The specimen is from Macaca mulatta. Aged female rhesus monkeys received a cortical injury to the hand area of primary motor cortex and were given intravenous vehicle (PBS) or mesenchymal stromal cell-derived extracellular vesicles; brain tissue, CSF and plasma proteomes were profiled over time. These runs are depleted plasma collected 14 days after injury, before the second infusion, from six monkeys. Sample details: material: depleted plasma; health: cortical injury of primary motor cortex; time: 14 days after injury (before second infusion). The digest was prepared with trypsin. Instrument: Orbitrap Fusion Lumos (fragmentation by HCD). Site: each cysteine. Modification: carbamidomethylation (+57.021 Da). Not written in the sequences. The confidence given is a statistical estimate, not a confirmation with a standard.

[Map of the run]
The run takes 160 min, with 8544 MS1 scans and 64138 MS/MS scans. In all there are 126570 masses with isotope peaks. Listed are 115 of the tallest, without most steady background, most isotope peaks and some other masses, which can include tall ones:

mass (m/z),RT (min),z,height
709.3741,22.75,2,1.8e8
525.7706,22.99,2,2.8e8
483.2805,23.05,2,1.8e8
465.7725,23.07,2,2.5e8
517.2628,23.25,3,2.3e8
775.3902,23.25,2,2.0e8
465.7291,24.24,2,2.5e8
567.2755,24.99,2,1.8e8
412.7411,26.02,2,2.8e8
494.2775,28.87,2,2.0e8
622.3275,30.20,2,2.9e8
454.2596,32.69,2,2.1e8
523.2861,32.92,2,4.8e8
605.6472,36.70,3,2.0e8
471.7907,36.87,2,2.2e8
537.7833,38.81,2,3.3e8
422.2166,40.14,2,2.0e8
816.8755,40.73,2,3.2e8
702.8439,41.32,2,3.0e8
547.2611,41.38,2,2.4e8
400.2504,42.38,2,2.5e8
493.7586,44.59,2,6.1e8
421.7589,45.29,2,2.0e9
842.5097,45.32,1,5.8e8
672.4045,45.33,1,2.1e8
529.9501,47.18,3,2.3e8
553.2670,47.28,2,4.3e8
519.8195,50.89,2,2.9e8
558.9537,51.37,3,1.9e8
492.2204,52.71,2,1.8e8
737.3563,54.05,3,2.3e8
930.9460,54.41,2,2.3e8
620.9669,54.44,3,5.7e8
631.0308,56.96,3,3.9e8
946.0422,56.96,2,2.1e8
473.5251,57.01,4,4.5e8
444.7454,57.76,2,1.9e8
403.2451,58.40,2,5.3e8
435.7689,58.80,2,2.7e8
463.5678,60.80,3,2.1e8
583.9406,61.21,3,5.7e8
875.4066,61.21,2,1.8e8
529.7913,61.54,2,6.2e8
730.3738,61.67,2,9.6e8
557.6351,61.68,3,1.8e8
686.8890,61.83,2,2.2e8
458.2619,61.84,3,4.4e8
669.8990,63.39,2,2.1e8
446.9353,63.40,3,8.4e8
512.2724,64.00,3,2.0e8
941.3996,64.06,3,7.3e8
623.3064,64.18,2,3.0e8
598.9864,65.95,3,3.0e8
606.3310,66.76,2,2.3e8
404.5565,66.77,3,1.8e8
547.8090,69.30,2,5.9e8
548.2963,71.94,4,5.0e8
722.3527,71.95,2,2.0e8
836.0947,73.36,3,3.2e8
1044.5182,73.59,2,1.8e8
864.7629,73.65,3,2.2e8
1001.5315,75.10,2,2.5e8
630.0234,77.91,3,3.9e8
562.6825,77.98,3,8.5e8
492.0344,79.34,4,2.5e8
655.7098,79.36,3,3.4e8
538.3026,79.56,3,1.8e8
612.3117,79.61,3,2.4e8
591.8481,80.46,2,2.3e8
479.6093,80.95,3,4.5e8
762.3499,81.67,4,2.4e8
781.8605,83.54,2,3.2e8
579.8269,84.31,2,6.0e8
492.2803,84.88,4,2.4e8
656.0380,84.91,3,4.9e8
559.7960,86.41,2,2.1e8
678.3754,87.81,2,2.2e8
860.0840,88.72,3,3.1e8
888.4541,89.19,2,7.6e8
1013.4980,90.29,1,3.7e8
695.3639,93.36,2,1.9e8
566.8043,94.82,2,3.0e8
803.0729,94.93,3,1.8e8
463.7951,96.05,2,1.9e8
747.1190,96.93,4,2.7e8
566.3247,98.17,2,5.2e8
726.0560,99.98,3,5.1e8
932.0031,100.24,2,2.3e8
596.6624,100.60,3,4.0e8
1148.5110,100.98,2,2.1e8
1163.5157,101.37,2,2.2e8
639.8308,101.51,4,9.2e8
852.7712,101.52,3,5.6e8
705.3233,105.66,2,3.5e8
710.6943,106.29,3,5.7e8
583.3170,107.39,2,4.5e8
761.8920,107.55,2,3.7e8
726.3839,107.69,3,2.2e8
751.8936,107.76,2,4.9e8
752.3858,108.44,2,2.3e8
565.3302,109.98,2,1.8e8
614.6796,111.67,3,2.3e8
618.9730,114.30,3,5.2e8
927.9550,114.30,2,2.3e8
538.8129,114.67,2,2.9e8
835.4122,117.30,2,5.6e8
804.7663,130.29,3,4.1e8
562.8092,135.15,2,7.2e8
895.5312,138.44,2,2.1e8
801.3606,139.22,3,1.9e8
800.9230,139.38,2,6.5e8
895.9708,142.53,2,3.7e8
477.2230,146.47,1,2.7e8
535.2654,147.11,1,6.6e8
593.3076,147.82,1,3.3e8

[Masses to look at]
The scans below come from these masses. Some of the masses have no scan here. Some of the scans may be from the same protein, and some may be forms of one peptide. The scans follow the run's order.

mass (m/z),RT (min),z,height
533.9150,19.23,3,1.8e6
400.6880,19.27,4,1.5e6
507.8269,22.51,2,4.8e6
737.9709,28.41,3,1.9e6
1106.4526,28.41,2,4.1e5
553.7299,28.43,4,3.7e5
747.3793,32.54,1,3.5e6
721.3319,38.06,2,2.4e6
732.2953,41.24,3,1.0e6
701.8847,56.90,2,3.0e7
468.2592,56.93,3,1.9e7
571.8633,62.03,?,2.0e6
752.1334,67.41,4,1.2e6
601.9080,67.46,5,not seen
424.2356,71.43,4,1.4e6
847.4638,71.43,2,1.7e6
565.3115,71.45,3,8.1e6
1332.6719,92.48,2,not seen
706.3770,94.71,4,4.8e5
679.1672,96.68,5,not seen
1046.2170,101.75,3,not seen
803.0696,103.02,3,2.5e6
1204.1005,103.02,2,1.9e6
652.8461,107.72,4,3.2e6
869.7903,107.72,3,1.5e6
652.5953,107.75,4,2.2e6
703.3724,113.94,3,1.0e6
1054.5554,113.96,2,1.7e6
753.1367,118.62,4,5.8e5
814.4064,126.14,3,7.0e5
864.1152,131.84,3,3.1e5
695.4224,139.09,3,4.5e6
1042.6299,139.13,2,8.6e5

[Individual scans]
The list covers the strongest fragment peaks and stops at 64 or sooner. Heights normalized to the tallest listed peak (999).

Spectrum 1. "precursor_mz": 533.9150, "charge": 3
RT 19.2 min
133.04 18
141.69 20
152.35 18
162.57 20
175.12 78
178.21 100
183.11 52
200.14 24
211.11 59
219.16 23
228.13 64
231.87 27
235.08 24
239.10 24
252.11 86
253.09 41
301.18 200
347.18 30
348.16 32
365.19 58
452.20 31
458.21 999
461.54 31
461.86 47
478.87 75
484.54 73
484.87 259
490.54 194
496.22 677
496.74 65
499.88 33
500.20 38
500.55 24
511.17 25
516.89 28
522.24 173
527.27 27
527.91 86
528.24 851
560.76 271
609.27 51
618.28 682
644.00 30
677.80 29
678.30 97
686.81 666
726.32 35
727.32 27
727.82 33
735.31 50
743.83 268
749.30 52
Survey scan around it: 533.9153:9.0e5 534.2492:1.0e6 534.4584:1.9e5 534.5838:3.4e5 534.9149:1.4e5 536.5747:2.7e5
Peak assignments: y1 (175.12) | y5++ (301.18) | y9++ (560.76) | y10++ (618.28) | y11++ (686.81) | y11+++ (458.21) | y12++ (743.83) | y12+++ (496.22) | b2 (228.13) | b3 (365.19) | b5 (609.27) | b8++ (500.20) | b11++ (677.80) | y11-NH3++ (678.30) | y12-NH3++ (735.31) | b2-NH3 (211.11) | b3-H2O (347.18) | b3-NH3 (348.16) | a2 (200.14) | precursor-H2O+++ (527.91) | precursor-NH3+++ (528.24) | int. NH (252.11) | int. HD (253.09) | immonium C(cam) (133.04)
First choice: INHDETCEQRAAR - almost certain
Source protein: Complement C5 (C5, F7GHV1)

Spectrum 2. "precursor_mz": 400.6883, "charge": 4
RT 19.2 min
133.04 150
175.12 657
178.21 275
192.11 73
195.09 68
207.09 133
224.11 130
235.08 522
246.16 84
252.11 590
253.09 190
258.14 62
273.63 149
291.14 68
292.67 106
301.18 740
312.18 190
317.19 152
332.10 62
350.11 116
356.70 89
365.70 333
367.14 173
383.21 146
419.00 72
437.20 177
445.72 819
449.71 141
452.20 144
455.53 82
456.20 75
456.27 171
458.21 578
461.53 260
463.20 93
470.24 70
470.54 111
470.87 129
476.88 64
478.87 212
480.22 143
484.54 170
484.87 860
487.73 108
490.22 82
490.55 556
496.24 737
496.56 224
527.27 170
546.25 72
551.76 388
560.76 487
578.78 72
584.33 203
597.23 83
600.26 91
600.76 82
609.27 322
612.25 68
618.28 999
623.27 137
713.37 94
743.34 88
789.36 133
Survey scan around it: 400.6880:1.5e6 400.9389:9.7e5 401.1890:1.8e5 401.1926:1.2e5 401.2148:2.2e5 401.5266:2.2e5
Same neutral mass as scan 1, in a different charge state and at about the same time. Recurring here: scan 1's b5, y1, y5++, y9++, y10++ and y11+++.
Peak assignments: y1 (175.12) | y2 (246.16) | y3 (317.19) | y5++ (301.18) | y6++ (365.70) | y7++ (445.72) | y9++ (560.76) | y10++ (618.28) | y11+++ (458.21) | b4 (480.22) | b5 (609.27) | b11+++ (452.20) | y4-NH3 (456.27) | y5-NH3 (584.33) | y5-NH3++ (292.67) | y6-NH3 (713.37) | y6-H2O++ (356.70) | y7-NH3++ (437.20) | y8-NH3++ (487.73) | y9-H2O++ (551.76) | b4-NH3 (463.20) | int. NH-CO (224.11) | int. NH (252.11) | int. HD (253.09) | int. NHD (367.14) | immonium C(cam) (133.04)
First choice: INHDETCEQRAAR - almost certain
Source protein: Complement C5 (C5, F7GHV1)

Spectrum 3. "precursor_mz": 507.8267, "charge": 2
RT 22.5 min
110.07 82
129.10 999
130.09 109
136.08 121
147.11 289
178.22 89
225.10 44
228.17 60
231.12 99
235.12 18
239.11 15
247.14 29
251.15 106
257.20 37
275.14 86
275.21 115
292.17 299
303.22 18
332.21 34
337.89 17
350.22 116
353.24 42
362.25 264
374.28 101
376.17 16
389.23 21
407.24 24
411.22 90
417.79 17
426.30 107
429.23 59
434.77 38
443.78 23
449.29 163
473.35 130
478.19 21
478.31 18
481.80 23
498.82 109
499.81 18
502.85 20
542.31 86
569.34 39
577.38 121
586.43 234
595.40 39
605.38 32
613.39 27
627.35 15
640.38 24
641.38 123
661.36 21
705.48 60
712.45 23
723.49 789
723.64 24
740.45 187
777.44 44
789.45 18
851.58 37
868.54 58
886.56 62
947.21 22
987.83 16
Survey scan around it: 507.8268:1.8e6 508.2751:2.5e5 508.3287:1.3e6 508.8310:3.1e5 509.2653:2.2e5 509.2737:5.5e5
Peak assignments: y1 (147.11) | y2 (275.21) | y3 (374.28) | y4 (473.35) | y5 (586.43) | y6 (723.49) | y6++ (362.25) | y7 (851.58) | y7++ (426.30) | b2 (292.17) | b3 (429.23) | b4 (542.31) | b5 (641.38) | b6 (740.45) | b7 (868.54) | b7++ (434.77) | y1-H2O (129.10) | y1-NH3 (130.09) | y2-H2O (257.20) | b2-NH3 (275.14) | b3-H2O (411.22) | a6 (712.45) | precursor-H2O++ (498.82) | int. VK (228.17) | int. HL (251.15) | int. HLV (350.22) | int. HLVV (449.29) | immonium H (110.07) | immonium Y (136.08)
First choice: YKHLVVKK - almost certain
Source protein: Complement C5 (C5, F7GHV1)
Further peaks fit a co-eluting peptide: THHAPLSPR/2 at m/z 508.28, with b2 (239.11) | b3 (376.17) | y5 (569.34) | y6 (640.38) | y7 (777.44)

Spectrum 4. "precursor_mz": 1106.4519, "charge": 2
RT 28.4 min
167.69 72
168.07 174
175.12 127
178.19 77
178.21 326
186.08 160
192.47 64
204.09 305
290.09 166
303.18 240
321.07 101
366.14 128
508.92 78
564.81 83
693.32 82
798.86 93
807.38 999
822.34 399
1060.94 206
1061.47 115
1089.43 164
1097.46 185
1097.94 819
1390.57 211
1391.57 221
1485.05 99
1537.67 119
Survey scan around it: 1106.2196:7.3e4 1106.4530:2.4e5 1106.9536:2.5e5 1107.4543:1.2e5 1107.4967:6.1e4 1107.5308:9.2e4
Peak assignments: y1 (175.12) | y2 (303.18) | y6 (822.34) | y13++ (807.38) | b2 (321.07) | b11 (1390.57) | y13-NH3++ (798.86) | precursor-H2O++ (1097.46) | precursor-NH3++ (1097.94) | b11 M+1 (1391.57)
First choice: CCYDGVRINHDETCEQR - highly likely
Source protein: Complement C5 (C5, F7GHV1)

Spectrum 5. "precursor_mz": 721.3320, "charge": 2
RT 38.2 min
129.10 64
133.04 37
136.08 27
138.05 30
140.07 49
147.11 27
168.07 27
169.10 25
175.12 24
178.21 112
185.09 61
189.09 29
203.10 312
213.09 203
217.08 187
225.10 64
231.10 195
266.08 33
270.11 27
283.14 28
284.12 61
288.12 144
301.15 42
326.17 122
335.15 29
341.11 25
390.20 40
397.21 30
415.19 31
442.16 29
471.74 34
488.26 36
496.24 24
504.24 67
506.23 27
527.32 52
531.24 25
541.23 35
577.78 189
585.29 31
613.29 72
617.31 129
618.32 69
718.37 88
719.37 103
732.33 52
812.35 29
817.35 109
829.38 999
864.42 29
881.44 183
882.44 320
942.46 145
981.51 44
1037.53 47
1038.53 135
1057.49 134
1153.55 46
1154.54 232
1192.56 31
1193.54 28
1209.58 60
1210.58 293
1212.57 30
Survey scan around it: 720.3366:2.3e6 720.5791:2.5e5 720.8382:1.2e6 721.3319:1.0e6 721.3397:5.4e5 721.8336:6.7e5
Peak assignments: y1 (175.12) | y4 (488.26) | y6 (732.33) | y7 (829.38) | y7++ (415.19) | y8 (942.46) | y8++ (471.74) | y9 (1057.49) | y10 (1154.54) | y10++ (577.78) | b2 (217.08) | b3 (288.12) | b6 (613.29) | y7-NH3 (812.35) | b3-H2O (270.11) | a2 (189.09) | a6 (585.29) | int. AP (169.10) | int. PD-CO (185.09) | int. PD (213.09) | int. DAP (284.12) | int. PDL (326.17) | int. APDL (397.21)
First choice: TDAPDLPDENQAR - almost certain
Source protein: Complement C5 (C5, F7GHV1)
Further peaks fit a co-eluting peptide: TEGDGVYTLNNEK/2 at m/z 720.34, with y1 (147.11) | b2 (231.10) | y3 (390.20) | y4 (504.24) | y6 (718.37) | y7 (881.44) | y9 (1037.53) | y11 (1209.58)

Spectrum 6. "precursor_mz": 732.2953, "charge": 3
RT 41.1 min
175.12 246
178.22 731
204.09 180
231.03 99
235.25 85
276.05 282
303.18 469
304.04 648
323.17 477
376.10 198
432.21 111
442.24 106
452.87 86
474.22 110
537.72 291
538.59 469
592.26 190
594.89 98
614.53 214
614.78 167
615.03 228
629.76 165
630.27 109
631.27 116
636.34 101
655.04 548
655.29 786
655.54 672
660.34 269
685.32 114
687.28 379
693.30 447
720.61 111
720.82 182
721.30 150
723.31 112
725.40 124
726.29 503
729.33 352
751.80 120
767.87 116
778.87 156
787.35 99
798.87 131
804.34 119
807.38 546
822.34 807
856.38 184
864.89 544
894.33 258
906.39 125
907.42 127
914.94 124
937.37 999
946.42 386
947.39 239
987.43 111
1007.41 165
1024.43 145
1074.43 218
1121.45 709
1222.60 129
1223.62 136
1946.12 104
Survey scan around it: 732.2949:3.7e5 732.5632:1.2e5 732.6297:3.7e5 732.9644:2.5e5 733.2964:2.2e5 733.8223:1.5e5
Peak assignments: nothing assigned
First choice: no reliable match

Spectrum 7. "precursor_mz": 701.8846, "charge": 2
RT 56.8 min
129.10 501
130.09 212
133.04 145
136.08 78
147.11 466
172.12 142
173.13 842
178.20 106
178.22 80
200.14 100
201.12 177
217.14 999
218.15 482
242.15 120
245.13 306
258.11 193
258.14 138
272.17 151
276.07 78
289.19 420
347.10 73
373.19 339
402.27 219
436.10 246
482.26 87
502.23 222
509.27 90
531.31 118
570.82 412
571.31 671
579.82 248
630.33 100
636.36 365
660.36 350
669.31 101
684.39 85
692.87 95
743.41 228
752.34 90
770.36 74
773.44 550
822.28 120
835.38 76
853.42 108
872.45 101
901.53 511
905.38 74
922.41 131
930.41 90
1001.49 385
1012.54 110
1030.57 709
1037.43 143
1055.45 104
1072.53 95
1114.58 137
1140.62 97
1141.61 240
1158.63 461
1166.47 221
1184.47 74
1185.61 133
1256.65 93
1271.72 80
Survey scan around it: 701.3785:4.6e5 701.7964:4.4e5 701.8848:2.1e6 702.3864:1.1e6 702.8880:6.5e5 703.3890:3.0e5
Peak assignments: y1 (147.11) | y2 (218.15) | y3 (289.19) | y4 (402.27) | y5 (531.31) | y6 (660.36) | y7 (773.44) | y8 (901.53) | y9 (1030.57) | y10 (1158.63) | y10++ (579.82) | y11 (1271.72) | y11++ (636.36) | b2 (245.13) | b3 (373.19) | b4 (502.23) | b5 (630.33) | b6 (743.41) | b7 (872.45) | b8 (1001.49) | b9 (1114.58) | b10 (1185.61) | b11 (1256.65) | y1-H2O (129.10) | y1-NH3 (130.09) | y2-H2O (200.14) | y2-NH3 (201.12) | y10-H2O (1140.62) | y10-NH3 (1141.61) | y10-H2O++ (570.82) | y10-NH3++ (571.31) | a2 (217.14) | precursor-H2O++ (692.87) | int. LQ (242.15) | int. QE (258.11) | int. EK (258.14)
First choice: MLQEKIEEIAAK - almost certain
Source protein: Complement C5 (C5, F7GHV1)

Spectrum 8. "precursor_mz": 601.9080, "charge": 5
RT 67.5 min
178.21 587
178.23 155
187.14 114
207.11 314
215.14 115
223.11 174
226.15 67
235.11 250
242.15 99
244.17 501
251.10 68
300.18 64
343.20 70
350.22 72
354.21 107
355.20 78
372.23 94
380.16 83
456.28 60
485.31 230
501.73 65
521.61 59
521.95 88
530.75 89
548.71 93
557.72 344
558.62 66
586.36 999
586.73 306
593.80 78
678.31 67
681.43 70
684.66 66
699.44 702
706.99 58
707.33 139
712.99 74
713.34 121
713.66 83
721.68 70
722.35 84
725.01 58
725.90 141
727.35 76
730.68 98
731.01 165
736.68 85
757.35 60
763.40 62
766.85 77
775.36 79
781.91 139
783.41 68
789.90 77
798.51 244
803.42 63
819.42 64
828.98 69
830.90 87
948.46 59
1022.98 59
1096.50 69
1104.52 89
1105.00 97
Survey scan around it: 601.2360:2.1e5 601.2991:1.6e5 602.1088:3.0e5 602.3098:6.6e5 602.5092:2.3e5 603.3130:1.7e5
Peak assignments: y2 (244.17) | y3 (372.23) | y4 (485.31) | y5 (586.36) | y6 (699.44) | y6++ (350.22) | y7 (798.51) | b2 (235.11) | b9++ (501.73) | b14++ (766.85) | b15++ (830.90) | b19+++ (712.99) | b20++ (1104.52) | b20+++ (736.68) | y2-H2O (226.15) | y3-H2O (354.21) | y3-NH3 (355.20) | y6-H2O (681.43) | b3-H2O (380.16) | a2 (207.11) | int. LT-CO (187.14) | int. LT (215.14) | int. SY-CO (223.11) | int. IQ (242.15) | int. SY (251.10) | int. TIQ (343.20) | int. LTIQ (456.28)
First choice: FSYSSGHVHLSSENKFQNSAVLTIQPK - highly likely
Source protein: Complement C5 (C5, F7GHV1)

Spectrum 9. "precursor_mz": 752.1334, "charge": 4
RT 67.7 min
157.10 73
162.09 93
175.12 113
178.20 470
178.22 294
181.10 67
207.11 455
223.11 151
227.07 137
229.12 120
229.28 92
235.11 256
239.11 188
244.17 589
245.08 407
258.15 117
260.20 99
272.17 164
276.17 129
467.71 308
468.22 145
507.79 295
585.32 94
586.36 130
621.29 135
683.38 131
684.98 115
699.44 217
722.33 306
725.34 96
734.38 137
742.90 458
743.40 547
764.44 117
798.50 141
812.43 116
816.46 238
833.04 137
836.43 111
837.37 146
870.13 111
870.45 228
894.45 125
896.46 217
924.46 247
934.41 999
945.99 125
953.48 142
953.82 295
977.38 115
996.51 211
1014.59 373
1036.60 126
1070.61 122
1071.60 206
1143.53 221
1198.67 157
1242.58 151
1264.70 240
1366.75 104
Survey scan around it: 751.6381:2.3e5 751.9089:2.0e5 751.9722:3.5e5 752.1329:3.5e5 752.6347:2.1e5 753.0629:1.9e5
The same neutral mass as scan 8, at another charge and at about the same time. Recurring here: that scan's b2, y2, y5, y6 and y7.
Peak assignments: y2 (244.17) | y5 (586.36) | y6 (699.44) | y7 (798.50) | y10 (1070.61) | y11 (1198.67) | y17++ (945.99) | y24+++ (870.13) | y25+++ (924.46) | y26+++ (953.48) | b2 (235.11) | b26+++ (953.82) | a2 (207.11) | int. SAV (258.15)
First choice: FSYSSGHVHLSSENKFQNSAVLTIQPK - highly likely
Source protein: Complement C5 (C5, F7GHV1)

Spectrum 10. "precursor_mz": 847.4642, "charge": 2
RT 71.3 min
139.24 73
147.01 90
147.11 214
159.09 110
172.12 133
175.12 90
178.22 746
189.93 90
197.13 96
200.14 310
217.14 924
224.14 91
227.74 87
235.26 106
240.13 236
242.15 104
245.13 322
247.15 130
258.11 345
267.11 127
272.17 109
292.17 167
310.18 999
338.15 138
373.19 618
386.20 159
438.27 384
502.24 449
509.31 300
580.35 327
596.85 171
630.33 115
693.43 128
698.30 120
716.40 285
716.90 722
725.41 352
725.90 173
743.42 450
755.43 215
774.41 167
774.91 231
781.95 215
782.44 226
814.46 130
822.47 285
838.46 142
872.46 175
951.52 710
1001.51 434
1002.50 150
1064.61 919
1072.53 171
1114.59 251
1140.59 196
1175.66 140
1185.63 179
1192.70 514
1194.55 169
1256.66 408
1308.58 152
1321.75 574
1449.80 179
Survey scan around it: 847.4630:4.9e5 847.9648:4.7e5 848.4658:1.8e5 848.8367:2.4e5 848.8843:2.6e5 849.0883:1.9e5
Against scan 7, the neutral mass is about 291.16 Da heavier. Recurring here: scan 7's b5, b6, b7, b8, b9, b10, b11 and y1. Moved by the same mass: that scan's y2 to 509.31 (y4 here), y3 to 580.35 (y5 here), y4 to 693.43 (y6 here), y5 to 822.47 (y7 here), y6 to 951.52 (y8 here).
Peak assignments: y1 (147.11) | y2 (310.18) | y3 (438.27) | y4 (509.31) | y5 (580.35) | y6 (693.43) | y7 (822.47) | y8 (951.52) | y9 (1064.61) | y10 (1192.70) | y10++ (596.85) | y11 (1321.75) | y12 (1449.80) | y12++ (725.41) | y13++ (781.95) | b2 (245.13) | b3 (373.19) | b4 (502.24) | b5 (630.33) | b6 (743.42) | b7 (872.46) | b8 (1001.51) | b9 (1114.59) | b10 (1185.63) | b11 (1256.66) | b13++ (774.41) | y2-H2O (292.17) | y12-H2O++ (716.40) | y12-NH3++ (716.90) | a2 (217.14) | precursor-H2O++ (838.46) | int. AK (200.14) | int. LQ (242.15) | int. QE (258.11) | int. QEK (386.20) | b13++ M+1 (774.91)
First choice: MLQEKIEEIAAKYK - almost certain
Source protein: Complement C5 (C5, F7GHV1)

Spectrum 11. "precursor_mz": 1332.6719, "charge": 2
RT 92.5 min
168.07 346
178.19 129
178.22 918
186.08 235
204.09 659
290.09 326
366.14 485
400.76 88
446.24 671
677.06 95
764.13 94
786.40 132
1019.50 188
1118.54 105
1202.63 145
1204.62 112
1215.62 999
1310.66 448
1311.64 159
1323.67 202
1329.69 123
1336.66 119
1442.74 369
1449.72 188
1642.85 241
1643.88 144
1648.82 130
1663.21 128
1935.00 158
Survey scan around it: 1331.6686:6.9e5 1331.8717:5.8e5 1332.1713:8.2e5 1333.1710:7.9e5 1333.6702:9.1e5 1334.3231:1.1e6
Peak assignments: y4 (446.24) | y9 (1019.50) | y10 (1118.54) | y11 (1215.62) | y13 (1442.74) | y15 (1642.85) | b12 (1336.66) | b13 (1449.72) | precursor-H2O++ (1323.67)
First choice: EKLSDASYQSINIPVTQNMVPSSR - highly likely
Source protein: Complement C5 (C5, F7GHV1)

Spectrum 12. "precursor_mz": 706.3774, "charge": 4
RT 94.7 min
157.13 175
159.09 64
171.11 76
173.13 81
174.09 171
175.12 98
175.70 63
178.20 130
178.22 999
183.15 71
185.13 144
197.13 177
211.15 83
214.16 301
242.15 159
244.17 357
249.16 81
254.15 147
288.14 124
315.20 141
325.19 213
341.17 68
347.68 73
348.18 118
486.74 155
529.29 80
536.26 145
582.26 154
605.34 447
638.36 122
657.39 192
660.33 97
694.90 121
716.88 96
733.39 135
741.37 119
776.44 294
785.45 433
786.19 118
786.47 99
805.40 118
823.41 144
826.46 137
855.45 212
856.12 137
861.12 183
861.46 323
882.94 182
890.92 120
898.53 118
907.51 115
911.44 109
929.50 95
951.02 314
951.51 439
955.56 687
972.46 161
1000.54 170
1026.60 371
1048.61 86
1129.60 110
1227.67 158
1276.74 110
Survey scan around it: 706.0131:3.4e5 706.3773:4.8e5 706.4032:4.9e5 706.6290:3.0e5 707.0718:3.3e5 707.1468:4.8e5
Peak assignments: y6 (733.39) | y11++ (638.36) | y12++ (694.90) | y13++ (776.44) | y15++ (907.51) | y15+++ (605.34) | y16++ (951.02) | y17++ (1000.54) | y23+++ (861.12) | b2 (242.15) | b8 (823.41) | b8-H2O (805.40) | a2 (214.16) | int. VSK (315.20) | int. LPGG (325.19) | int. PGGQNQ (582.26) | y23+++ M+1 (861.46) | y16++ M+1 (951.51)
First choice: QLPGGQNQVSYVYLEVVSKHFSKSK - highly likely
Source protein: Complement C5 (C5, F7GHV1)

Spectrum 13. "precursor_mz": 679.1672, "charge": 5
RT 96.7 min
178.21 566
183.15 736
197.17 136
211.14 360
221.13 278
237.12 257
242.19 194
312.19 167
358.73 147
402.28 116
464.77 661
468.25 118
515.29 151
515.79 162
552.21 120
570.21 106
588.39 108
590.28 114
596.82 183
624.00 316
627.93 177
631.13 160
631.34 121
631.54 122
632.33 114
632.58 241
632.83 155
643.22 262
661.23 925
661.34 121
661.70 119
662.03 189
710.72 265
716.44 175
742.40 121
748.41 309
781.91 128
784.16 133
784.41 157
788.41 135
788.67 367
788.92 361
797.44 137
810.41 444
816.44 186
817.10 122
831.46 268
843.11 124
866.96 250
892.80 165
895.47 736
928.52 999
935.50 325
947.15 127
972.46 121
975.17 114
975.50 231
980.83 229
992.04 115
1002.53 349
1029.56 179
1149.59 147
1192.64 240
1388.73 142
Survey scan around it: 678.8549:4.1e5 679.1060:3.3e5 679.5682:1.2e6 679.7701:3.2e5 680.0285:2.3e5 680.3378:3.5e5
Peak assignments: y3 (402.28) | y5 (588.39) | y8 (928.52) | y8++ (464.77) | y9 (1029.56) | y9++ (515.29) | y10 (1192.64) | y10++ (596.82) | y12 (1388.73) | y14++ (816.44) | y15++ (866.96) | y16++ (935.50) | y16+++ (624.00) | y17++ (992.04) | y17+++ (661.70) | y18+++ (710.72) | y19+++ (748.41) | y20+++ (797.44) | y24+++ (947.15) | y25+++ (980.83) | b2 (242.19) | b6 (716.44) | b6++ (358.73) | b7 (831.46) | b9 (1002.53) | b10 (1149.59) | b20+++ (788.41) | b23+++ (892.80) | int. IP-CO (183.15) | int. IP (211.14) | int. PIT (312.19) | int. PITYD (590.28) | y9++ M+1 (515.79) | y17+++ M+1 (662.03)
First choice: KIPITYDNGFLFIHTDKPVYTPDQSVKVR - almost certain
Source protein: Complement C5 (C5, F7GHV1)

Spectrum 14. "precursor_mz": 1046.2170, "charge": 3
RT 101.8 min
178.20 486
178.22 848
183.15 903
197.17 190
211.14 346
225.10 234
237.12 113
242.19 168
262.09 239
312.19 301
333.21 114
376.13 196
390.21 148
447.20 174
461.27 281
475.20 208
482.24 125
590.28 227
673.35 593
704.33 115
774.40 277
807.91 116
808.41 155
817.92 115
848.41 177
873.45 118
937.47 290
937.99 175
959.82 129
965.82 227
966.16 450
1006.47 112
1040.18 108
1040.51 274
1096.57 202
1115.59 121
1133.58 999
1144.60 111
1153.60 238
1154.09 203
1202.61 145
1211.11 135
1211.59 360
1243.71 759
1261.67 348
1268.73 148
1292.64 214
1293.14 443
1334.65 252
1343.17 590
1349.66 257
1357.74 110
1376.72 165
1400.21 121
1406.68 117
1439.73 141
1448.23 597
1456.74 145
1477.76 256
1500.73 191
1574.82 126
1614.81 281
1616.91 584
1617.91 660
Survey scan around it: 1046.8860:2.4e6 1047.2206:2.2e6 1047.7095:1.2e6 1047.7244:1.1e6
Relative to scan 13, the neutral mass is about 255.17 Da lighter. Shared peaks include that scan's b2. Shifted by that mass: that scan's y5 to 333.21 (y3 here), y8 to 673.35 (y6 here), y9 to 774.40 (y7 here), y10 to 937.47 (y8 here), y12 to 1133.58 (y10 here).
Peak assignments: y3 (333.21) | y4 (461.27) | y6 (673.35) | y7 (774.40) | y8 (937.47) | y10 (1133.58) | y11 (1261.67) | y12 (1376.72) | y13 (1477.76) | y14 (1614.81) | y14++ (807.91) | y16++ (937.99) | y19++ (1096.57) | y20++ (1153.60) | y21++ (1211.11) | y22++ (1292.64) | y23++ (1343.17) | y25++ (1448.23) | y25+++ (965.82) | b2 (242.19) | y10-H2O (1115.59) | y20-H2O++ (1144.60) | y21-NH3++ (1202.61) | y23-NH3++ (1334.65) | y25-NH3++ (1439.73) | int. PIT (312.19) | int. HTDK (482.24) | int. PITYD (590.28) | y14++ M+1 (808.41) | y25+++ M+1 (966.16) | y22++ M+1 (1293.14)
First choice: KIPITYDNGFLFIHTDKPVYTPDQSVK - almost certain
Source protein: Complement C5 (C5, F7GHV1)

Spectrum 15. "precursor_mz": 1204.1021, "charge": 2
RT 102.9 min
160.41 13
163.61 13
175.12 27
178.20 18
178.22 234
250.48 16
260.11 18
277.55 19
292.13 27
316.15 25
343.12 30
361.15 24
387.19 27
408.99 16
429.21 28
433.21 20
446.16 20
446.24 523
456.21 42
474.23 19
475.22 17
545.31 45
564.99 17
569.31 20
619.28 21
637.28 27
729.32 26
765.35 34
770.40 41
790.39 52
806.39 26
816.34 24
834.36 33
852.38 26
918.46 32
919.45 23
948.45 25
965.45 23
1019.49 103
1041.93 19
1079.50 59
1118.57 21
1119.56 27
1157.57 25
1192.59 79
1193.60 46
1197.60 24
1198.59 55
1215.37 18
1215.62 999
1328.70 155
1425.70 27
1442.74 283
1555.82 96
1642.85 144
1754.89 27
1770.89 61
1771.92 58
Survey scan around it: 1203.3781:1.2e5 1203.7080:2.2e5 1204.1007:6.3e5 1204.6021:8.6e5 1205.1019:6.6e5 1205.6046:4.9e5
Compared with scan 11, the neutral mass is about 257.14 Da lighter. The peaks in common include scan 11's y4, y9, y11, y13 and y15. Moved by the same mass: scan 11's b12 to 1079.50 (b10 here), b13 to 1192.59 (b11 here).
Peak assignments: y1 (175.12) | y4 (446.24) | y5 (545.31) | y7 (790.39) | y8 (918.46) | y9 (1019.49) | y10 (1118.57) | y11 (1215.62) | y12 (1328.70) | y13 (1442.74) | y14 (1555.82) | y15 (1642.85) | y16 (1770.89) | b3 (316.15) | b4 (387.19) | b5 (474.23) | b6 (637.28) | b7 (765.35) | b8 (852.38) | b9 (965.45) | b10 (1079.50) | b11 (1192.59) | y4-NH3 (429.21) | y11-H2O (1197.60) | y11-NH3 (1198.59) | y13-NH3 (1425.70) | b5-H2O (456.21) | b6-H2O (619.28) | b8-H2O (834.36) | int. YQ (292.13) | y10 M+1 (1119.56)
First choice: LSDASYQSINIPVTQNMVPSSR - almost certain
Source protein: Complement C5 (C5, F7GHV1)

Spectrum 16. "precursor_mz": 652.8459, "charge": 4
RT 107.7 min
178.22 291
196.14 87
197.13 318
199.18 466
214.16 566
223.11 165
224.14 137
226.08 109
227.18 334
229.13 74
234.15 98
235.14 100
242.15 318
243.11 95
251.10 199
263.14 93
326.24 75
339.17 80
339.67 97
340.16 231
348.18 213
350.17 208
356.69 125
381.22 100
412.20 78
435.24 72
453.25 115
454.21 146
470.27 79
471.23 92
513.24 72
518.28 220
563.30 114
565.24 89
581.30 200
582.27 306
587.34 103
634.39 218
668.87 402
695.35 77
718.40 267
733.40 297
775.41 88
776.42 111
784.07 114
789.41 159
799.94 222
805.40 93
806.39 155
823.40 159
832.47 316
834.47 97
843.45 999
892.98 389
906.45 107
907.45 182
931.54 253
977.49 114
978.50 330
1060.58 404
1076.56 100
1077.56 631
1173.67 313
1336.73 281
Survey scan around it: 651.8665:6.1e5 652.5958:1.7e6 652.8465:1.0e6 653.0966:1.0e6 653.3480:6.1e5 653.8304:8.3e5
Peak assignments: y2 (234.15) | y3 (381.22) | y4 (518.28) | y6 (733.40) | y7 (832.47) | y8 (931.54) | y9 (1060.58) | y10 (1173.67) | y10++ (587.34) | y11 (1336.73) | y11++ (668.87) | y12++ (718.40) | y13++ (799.94) | y14++ (843.45) | y15++ (892.98) | y21+++ (789.41) | b2 (242.15) | b5 (453.25) | b6 (581.30) | b7 (695.35) | b8 (823.40) | b2-H2O (224.14) | b5-H2O (435.24) | b6-H2O (563.30) | b8-H2O (805.40) | b8-NH3 (806.39) | a2 (214.16) | int. SY-CO (223.11) | int. YV-CO (235.14) | int. QN (243.11) | int. SY (251.10) | int. YV (263.14) | int. PGGQ (340.16) | int. VSY (350.17) | int. PGGQN (454.21) | int. SYVY (513.24) | int. PGGQNQ (582.27)
First choice: QLPGGQNQVSYVYLEVVSKHFSK picked at isotope +1 - almost certain
Source protein: Complement C5 (C5, F7GHV1)

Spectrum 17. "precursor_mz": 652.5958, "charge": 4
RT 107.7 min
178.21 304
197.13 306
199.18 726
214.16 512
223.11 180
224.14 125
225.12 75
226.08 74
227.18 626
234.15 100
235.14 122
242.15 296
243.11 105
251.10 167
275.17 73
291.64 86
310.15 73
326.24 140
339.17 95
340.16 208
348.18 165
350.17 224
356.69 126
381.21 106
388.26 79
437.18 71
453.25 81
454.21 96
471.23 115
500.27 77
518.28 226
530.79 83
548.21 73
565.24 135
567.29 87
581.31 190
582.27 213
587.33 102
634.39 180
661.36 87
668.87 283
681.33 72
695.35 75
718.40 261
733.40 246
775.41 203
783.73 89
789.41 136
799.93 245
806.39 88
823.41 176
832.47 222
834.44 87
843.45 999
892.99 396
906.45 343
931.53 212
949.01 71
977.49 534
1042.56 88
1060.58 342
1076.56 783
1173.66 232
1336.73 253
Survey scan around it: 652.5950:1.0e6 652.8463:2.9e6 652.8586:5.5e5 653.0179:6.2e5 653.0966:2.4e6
Relative to scan 12, this peptide measures about 215.13 Da lighter. The peaks in common include that scan's b2 and b8. Moved by the same mass, divided by the ion's charge: that scan's y6 to 518.28 (y4 here), y11++ to 530.79 (y9++ here), y12++ to 587.33 (y10++ here), y13++ to 668.87 (y11++ here), y15++ to 799.93 (y13++ here).
Peak assignments: y2 (234.15) | y3 (381.21) | y4 (518.28) | y6 (733.40) | y7 (832.47) | y8 (931.53) | y9 (1060.58) | y9++ (530.79) | y10 (1173.66) | y10++ (587.33) | y11 (1336.73) | y11++ (668.87) | y12++ (718.40) | y13++ (799.93) | y14++ (843.45) | y15++ (892.99) | y21+++ (789.41) | b2 (242.15) | b5 (453.25) | b6 (581.31) | b7 (695.35) | b8 (823.41) | y4-H2O (500.27) | y9-H2O (1042.56) | y14-H2O++ (834.44) | b2-H2O (224.14) | b2-NH3 (225.12) | a2 (214.16) | int. SY-CO (223.11) | int. QN (243.11) | int. SY (251.10) | int. PGGQ (340.16) | int. VSY (350.17) | int. PGGQN (454.21)
First choice: QLPGGQNQVSYVYLEVVSKHFSK - almost certain
Source protein: Complement C5 (C5, F7GHV1)
Further peaks fit a co-eluting peptide: LIVAMNSWLQK/2 at m/z 651.87, with b2 (227.18) | y2 (275.17) | b3 (326.24) | y3 (388.26) | y5 (661.36) | y6 (775.41) | y7 (906.45) | y8 (977.49) | y9 (1076.56)

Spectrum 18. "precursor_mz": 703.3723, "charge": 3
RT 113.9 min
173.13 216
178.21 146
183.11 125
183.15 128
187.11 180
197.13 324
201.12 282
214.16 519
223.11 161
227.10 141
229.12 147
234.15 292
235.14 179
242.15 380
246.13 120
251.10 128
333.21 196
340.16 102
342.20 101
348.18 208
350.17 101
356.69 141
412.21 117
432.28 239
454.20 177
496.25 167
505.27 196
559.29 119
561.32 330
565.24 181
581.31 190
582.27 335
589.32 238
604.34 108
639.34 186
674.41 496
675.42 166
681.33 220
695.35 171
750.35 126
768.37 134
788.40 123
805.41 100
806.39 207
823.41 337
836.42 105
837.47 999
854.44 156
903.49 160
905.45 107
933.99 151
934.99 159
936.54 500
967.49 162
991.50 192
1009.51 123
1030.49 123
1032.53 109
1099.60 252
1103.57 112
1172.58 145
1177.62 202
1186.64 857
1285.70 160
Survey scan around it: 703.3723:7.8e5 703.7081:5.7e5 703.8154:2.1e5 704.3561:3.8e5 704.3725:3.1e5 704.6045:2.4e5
Relative to scan 17, the neutral mass is about 499.26 Da lighter. Recurring here: that scan's b2, b6, b7, b8 and y2. Shifted by that mass: that scan's y7 to 333.21 (y3 here), y8 to 432.28 (y4 here), y9 to 561.32 (y5 here), y10 to 674.41 (y6 here), y11 to 837.47 (y7 here).
Peak assignments: y2 (234.15) | y3 (333.21) | y4 (432.28) | y5 (561.32) | y6 (674.41) | y7 (837.47) | y8 (936.54) | y9 (1099.60) | y10 (1186.64) | y11 (1285.70) | y17++ (933.99) | b2 (242.15) | b6 (581.31) | b7 (695.35) | b8 (823.41) | b10 (1009.51) | b11 (1172.58) | b8-NH3 (806.39) | b9-NH3 (905.45) | b10-H2O (991.50) | a2 (214.16) | int. VS (187.11) | int. EV-CO (201.12) | int. SY-CO (223.11) | int. EV (229.12) | int. SY (251.10) | int. PGGQ (340.16) | int. LEV (342.20) | int. VSY (350.17) | int. PGGQN (454.20) | int. VYLE (505.27) | int. PGGQNQ (582.27)
First choice: QLPGGQNQVSYVYLEVVSK - almost certain
Source protein: Complement C5 (C5, F7GHV1)

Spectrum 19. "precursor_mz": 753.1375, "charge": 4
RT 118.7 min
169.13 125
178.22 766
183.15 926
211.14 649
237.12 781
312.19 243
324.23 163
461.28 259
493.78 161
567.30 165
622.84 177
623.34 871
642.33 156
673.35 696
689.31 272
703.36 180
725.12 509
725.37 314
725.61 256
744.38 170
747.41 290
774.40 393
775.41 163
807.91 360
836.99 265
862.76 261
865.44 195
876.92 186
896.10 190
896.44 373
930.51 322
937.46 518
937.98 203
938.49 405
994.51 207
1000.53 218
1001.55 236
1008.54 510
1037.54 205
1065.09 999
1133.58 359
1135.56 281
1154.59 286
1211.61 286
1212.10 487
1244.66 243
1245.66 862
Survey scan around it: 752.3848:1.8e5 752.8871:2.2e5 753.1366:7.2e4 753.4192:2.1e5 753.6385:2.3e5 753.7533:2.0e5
Compared with scan 14, this peptide measures about 127.11 Da lighter. Shared peaks include that scan's y4, y6, y7, y8, y10, y14++ and y16++.
Peak assignments: y4 (461.28) | y6 (673.35) | y7 (774.40) | y8 (937.46) | y10 (1133.58) | y10++ (567.30) | y14++ (807.91) | y16++ (937.98) | y17++ (994.51) | y21++ (1211.61) | y23+++ (896.10) | b2 (211.14) | b3 (324.23) | b6 (703.36) | b10 (1135.56) | y11-NH3 (1244.66) | y11-NH3++ (622.84) | a2 (183.15) | int. PIT (312.19) | y23+++ M+1 (896.44) | y16++ M+1 (938.49) | y21++ M+1 (1212.10)
First choice: IPITYDN(deam)GFLFIHTDKPVYTPDQSVK - more likely than not
Source protein: Complement C5 (C5, F7GHV1), if the peptide is right

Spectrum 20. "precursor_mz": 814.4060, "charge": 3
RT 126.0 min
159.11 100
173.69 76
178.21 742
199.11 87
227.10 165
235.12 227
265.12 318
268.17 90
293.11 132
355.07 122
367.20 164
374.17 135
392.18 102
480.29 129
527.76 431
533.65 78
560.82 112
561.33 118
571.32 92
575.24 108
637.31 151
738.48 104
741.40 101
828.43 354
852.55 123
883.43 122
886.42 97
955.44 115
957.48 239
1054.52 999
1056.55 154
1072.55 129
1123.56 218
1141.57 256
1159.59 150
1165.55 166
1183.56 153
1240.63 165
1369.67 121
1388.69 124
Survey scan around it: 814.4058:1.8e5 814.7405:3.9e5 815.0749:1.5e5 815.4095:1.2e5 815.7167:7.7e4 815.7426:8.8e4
Peak assignments: y3 (367.20) | y4 (480.29) | y6 (741.40) | y7 (828.43) | y8 (957.48) | y9 (1054.52) | y9++ (527.76) | y10 (1183.56) | y12 (1369.67) | b2 (293.11) | b3 (392.18) | b9 (1072.55) | b10 (1159.59) | y10-H2O (1165.55) | b3-H2O (374.17) | b10-H2O (1141.57) | b11-H2O (1240.63) | a2 (265.12) | int. EP-CO (199.11) | int. EP (227.10) | int. PH (235.12)
First choice: EYVLPHFSVSVEPESNFIGYK - almost certain
Source protein: Complement C5 (C5, F7GHV1)

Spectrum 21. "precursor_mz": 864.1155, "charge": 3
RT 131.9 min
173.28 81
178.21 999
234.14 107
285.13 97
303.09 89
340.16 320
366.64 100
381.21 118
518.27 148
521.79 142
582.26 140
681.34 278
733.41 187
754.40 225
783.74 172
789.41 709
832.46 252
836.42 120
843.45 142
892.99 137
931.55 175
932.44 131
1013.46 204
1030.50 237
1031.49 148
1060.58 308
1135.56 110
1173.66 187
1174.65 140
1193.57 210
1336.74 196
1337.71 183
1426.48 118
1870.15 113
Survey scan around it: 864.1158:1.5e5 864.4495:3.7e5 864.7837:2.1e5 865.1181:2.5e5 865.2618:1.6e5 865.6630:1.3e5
Against scan 17, this peptide measures about 17.03 Da lighter. Shared peaks include that scan's y7, y8, y9, y10, y11, y14++, y15++ and y21+++.
Peak assignments: y2 (234.14) | y3 (381.21) | y4 (518.27) | y6 (733.41) | y7 (832.46) | y8 (931.55) | y9 (1060.58) | y10 (1173.66) | y11 (1336.74) | y14++ (843.45) | y15++ (892.99) | y21+++ (789.41) | y9-H2O++ (521.79) | int. PGGQ (340.16) | int. PGGQNQ (582.26)
First choice: (pyro)-QLPGGQNQVSYVYLEVVSKHFSK - almost certain
Source protein: Complement C5 (C5, F7GHV1)

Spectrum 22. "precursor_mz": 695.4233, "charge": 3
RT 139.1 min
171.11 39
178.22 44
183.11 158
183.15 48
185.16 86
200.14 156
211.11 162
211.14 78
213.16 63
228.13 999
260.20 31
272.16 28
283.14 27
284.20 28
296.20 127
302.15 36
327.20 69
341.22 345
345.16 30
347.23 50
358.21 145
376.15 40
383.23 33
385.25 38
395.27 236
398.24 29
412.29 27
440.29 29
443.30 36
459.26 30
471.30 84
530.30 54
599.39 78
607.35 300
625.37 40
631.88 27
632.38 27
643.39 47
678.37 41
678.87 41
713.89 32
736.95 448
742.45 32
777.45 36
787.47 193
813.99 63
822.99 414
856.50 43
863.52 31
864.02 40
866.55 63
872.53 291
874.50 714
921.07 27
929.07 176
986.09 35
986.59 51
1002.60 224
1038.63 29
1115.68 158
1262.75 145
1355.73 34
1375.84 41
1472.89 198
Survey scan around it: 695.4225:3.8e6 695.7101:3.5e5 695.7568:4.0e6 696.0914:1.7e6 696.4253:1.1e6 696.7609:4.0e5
Peak assignments: y2 (260.20) | y3 (347.23) | y5 (607.35) | y7 (777.45) | y8 (874.50) | y9 (1002.60) | y10 (1115.68) | y11 (1262.75) | y11++ (631.88) | y12 (1375.84) | y13 (1472.89) | y13++ (736.95) | y14++ (787.47) | y15++ (822.99) | y16++ (872.53) | y17++ (929.07) | y18++ (986.09) | b2 (228.13) | b3 (341.22) | b4 (440.29) | y8-H2O (856.50) | y15-H2O++ (813.99) | y16-H2O++ (863.52) | y16-NH3++ (864.02) | b2-NH3 (211.11) | a2 (200.14) | a4 (412.29) | int. VA (171.11) | int. PL-CO (183.15) | int. LV-CO (185.16) | int. PL (211.14) | int. LV (213.16) | int. VAT (272.16) | int. LVA (284.20) | int. NLV (327.20) | int. PLF (358.21) | int. ATPL (383.23) | int. LVAT (385.25) | int. NLVA (398.24) | int. TPLF (459.26) | int. PLFL (471.30) | int. PLFLK (599.39) | y11++ M+1 (632.38) | y18++ M+1 (986.59)
First choice: LNLVATPLFLKPGIPYSIK - almost certain
Source protein: Complement C5 (C5, F7GHV1)

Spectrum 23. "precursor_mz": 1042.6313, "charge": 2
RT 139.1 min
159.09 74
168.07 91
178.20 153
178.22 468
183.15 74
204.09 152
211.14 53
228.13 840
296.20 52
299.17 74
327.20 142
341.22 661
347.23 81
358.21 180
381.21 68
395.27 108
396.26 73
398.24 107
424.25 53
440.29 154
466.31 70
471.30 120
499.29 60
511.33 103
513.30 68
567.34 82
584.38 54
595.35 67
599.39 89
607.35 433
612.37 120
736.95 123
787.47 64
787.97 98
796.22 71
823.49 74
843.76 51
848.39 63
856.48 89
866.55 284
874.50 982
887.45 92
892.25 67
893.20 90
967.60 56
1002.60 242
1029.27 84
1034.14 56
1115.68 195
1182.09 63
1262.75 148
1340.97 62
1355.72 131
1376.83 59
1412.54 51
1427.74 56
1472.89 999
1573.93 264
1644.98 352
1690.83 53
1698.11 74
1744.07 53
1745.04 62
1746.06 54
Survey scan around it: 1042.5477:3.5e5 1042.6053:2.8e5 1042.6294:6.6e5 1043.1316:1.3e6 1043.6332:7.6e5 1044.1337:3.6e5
The same neutral mass as scan 22, in a different charge state and at about the same time. The peaks in common include that scan's y5, y8, y9, y10, y11, y13, y13++ and y14++.
Peak assignments: y3 (347.23) | y5 (607.35) | y8 (874.50) | y9 (1002.60) | y10 (1115.68) | y11 (1262.75) | y13 (1472.89) | y13++ (736.95) | y14 (1573.93) | y14++ (787.47) | y15 (1644.98) | b2 (228.13) | b3 (341.22) | b4 (440.29) | b5 (511.33) | b6 (612.37) | a6 (584.38) | int. PL-CO (183.15) | int. PL (211.14) | int. NLV (327.20) | int. PLF (358.21) | int. LKPG (396.26) | int. NLVA (398.24) | int. PLFL (471.30) | int. PLFLK (599.39) | y14++ M+1 (787.97)
First choice: LNLVATPLFLKPGIPYSIK - almost certain
Source protein: Complement C5 (C5, F7GHV1)

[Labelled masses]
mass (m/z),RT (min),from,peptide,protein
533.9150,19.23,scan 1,INHDETCEQRAAR,Complement C5 (F7GHV1)
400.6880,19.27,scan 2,INHDETCEQRAAR,Complement C5 (F7GHV1)
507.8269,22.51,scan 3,YKHLVVKK,Complement C5 (F7GHV1)
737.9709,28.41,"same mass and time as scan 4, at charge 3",CCYDGVRINHDETCEQR,Complement C5 (F7GHV1)
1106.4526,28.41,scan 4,CCYDGVRINHDETCEQR,Complement C5 (F7GHV1)
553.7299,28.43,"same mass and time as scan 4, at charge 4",CCYDGVRINHDETCEQR,Complement C5 (F7GHV1)
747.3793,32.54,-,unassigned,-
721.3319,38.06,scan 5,TDAPDLPDENQAR,Complement C5 (F7GHV1)
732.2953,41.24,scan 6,unassigned,-
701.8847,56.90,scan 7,MLQEKIEEIAAK,Complement C5 (F7GHV1)
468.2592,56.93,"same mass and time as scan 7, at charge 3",MLQEKIEEIAAK,Complement C5 (F7GHV1)
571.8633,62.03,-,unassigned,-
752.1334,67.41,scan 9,FSYSSGHVHLSSENKFQNSAVLTIQPK,Complement C5 (F7GHV1)
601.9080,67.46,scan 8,FSYSSGHVHLSSENKFQNSAVLTIQPK,Complement C5 (F7GHV1)
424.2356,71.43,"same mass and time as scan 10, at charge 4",MLQEKIEEIAAKYK,Complement C5 (F7GHV1)
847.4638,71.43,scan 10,MLQEKIEEIAAKYK,Complement C5 (F7GHV1)
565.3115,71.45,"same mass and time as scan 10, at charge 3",MLQEKIEEIAAKYK,Complement C5 (F7GHV1)
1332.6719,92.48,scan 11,EKLSDASYQSINIPVTQNMVPSSR,Complement C5 (F7GHV1)
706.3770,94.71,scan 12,QLPGGQNQVSYVYLEVVSKHFSKSK,Complement C5 (F7GHV1)
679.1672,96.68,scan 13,KIPITYDNGFLFIHTDKPVYTPDQSVKVR,Complement C5 (F7GHV1)
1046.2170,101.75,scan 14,KIPITYDNGFLFIHTDKPVYTPDQSVK,Complement C5 (F7GHV1)
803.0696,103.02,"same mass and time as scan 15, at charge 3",LSDASYQSINIPVTQNMVPSSR,Complement C5 (F7GHV1)
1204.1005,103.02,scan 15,LSDASYQSINIPVTQNMVPSSR,Complement C5 (F7GHV1)
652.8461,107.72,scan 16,QLPGGQNQVSYVYLEVVSKHFSK picked at isotope +1,Complement C5 (F7GHV1)
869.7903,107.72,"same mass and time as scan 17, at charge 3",QLPGGQNQVSYVYLEVVSKHFSK,Complement C5 (F7GHV1)
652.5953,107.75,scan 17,QLPGGQNQVSYVYLEVVSKHFSK,Complement C5 (F7GHV1)
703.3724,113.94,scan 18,QLPGGQNQVSYVYLEVVSK,Complement C5 (F7GHV1)
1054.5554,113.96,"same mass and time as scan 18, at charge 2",QLPGGQNQVSYVYLEVVSK,Complement C5 (F7GHV1)
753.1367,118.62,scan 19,IPITYDN(deam)GFLFIHTDKPVYTPDQSVK (uncertain),"Complement C5 (F7GHV1), if the peptide is right"
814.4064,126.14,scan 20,EYVLPHFSVSVEPESNFIGYK,Complement C5 (F7GHV1)
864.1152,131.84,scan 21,(pyro)-QLPGGQNQVSYVYLEVVSKHFSK,Complement C5 (F7GHV1)
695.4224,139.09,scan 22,LNLVATPLFLKPGIPYSIK,Complement C5 (F7GHV1)
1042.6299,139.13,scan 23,LNLVATPLFLKPGIPYSIK,Complement C5 (F7GHV1)

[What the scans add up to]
- Scans 1, 2, 3, 4, 5, 7, 8, 9, 10, 11, 12, 13, 14, 15, 16, 17, 18, 20, 21, 22 and 23: 16 peptides of Complement C5 (C5, F7GHV1). These scans cover residues 64-144, 221-241, 354-372, 437-449, 516-539 and 678-717 of its 1676 residues. Scan 19 may belong here too.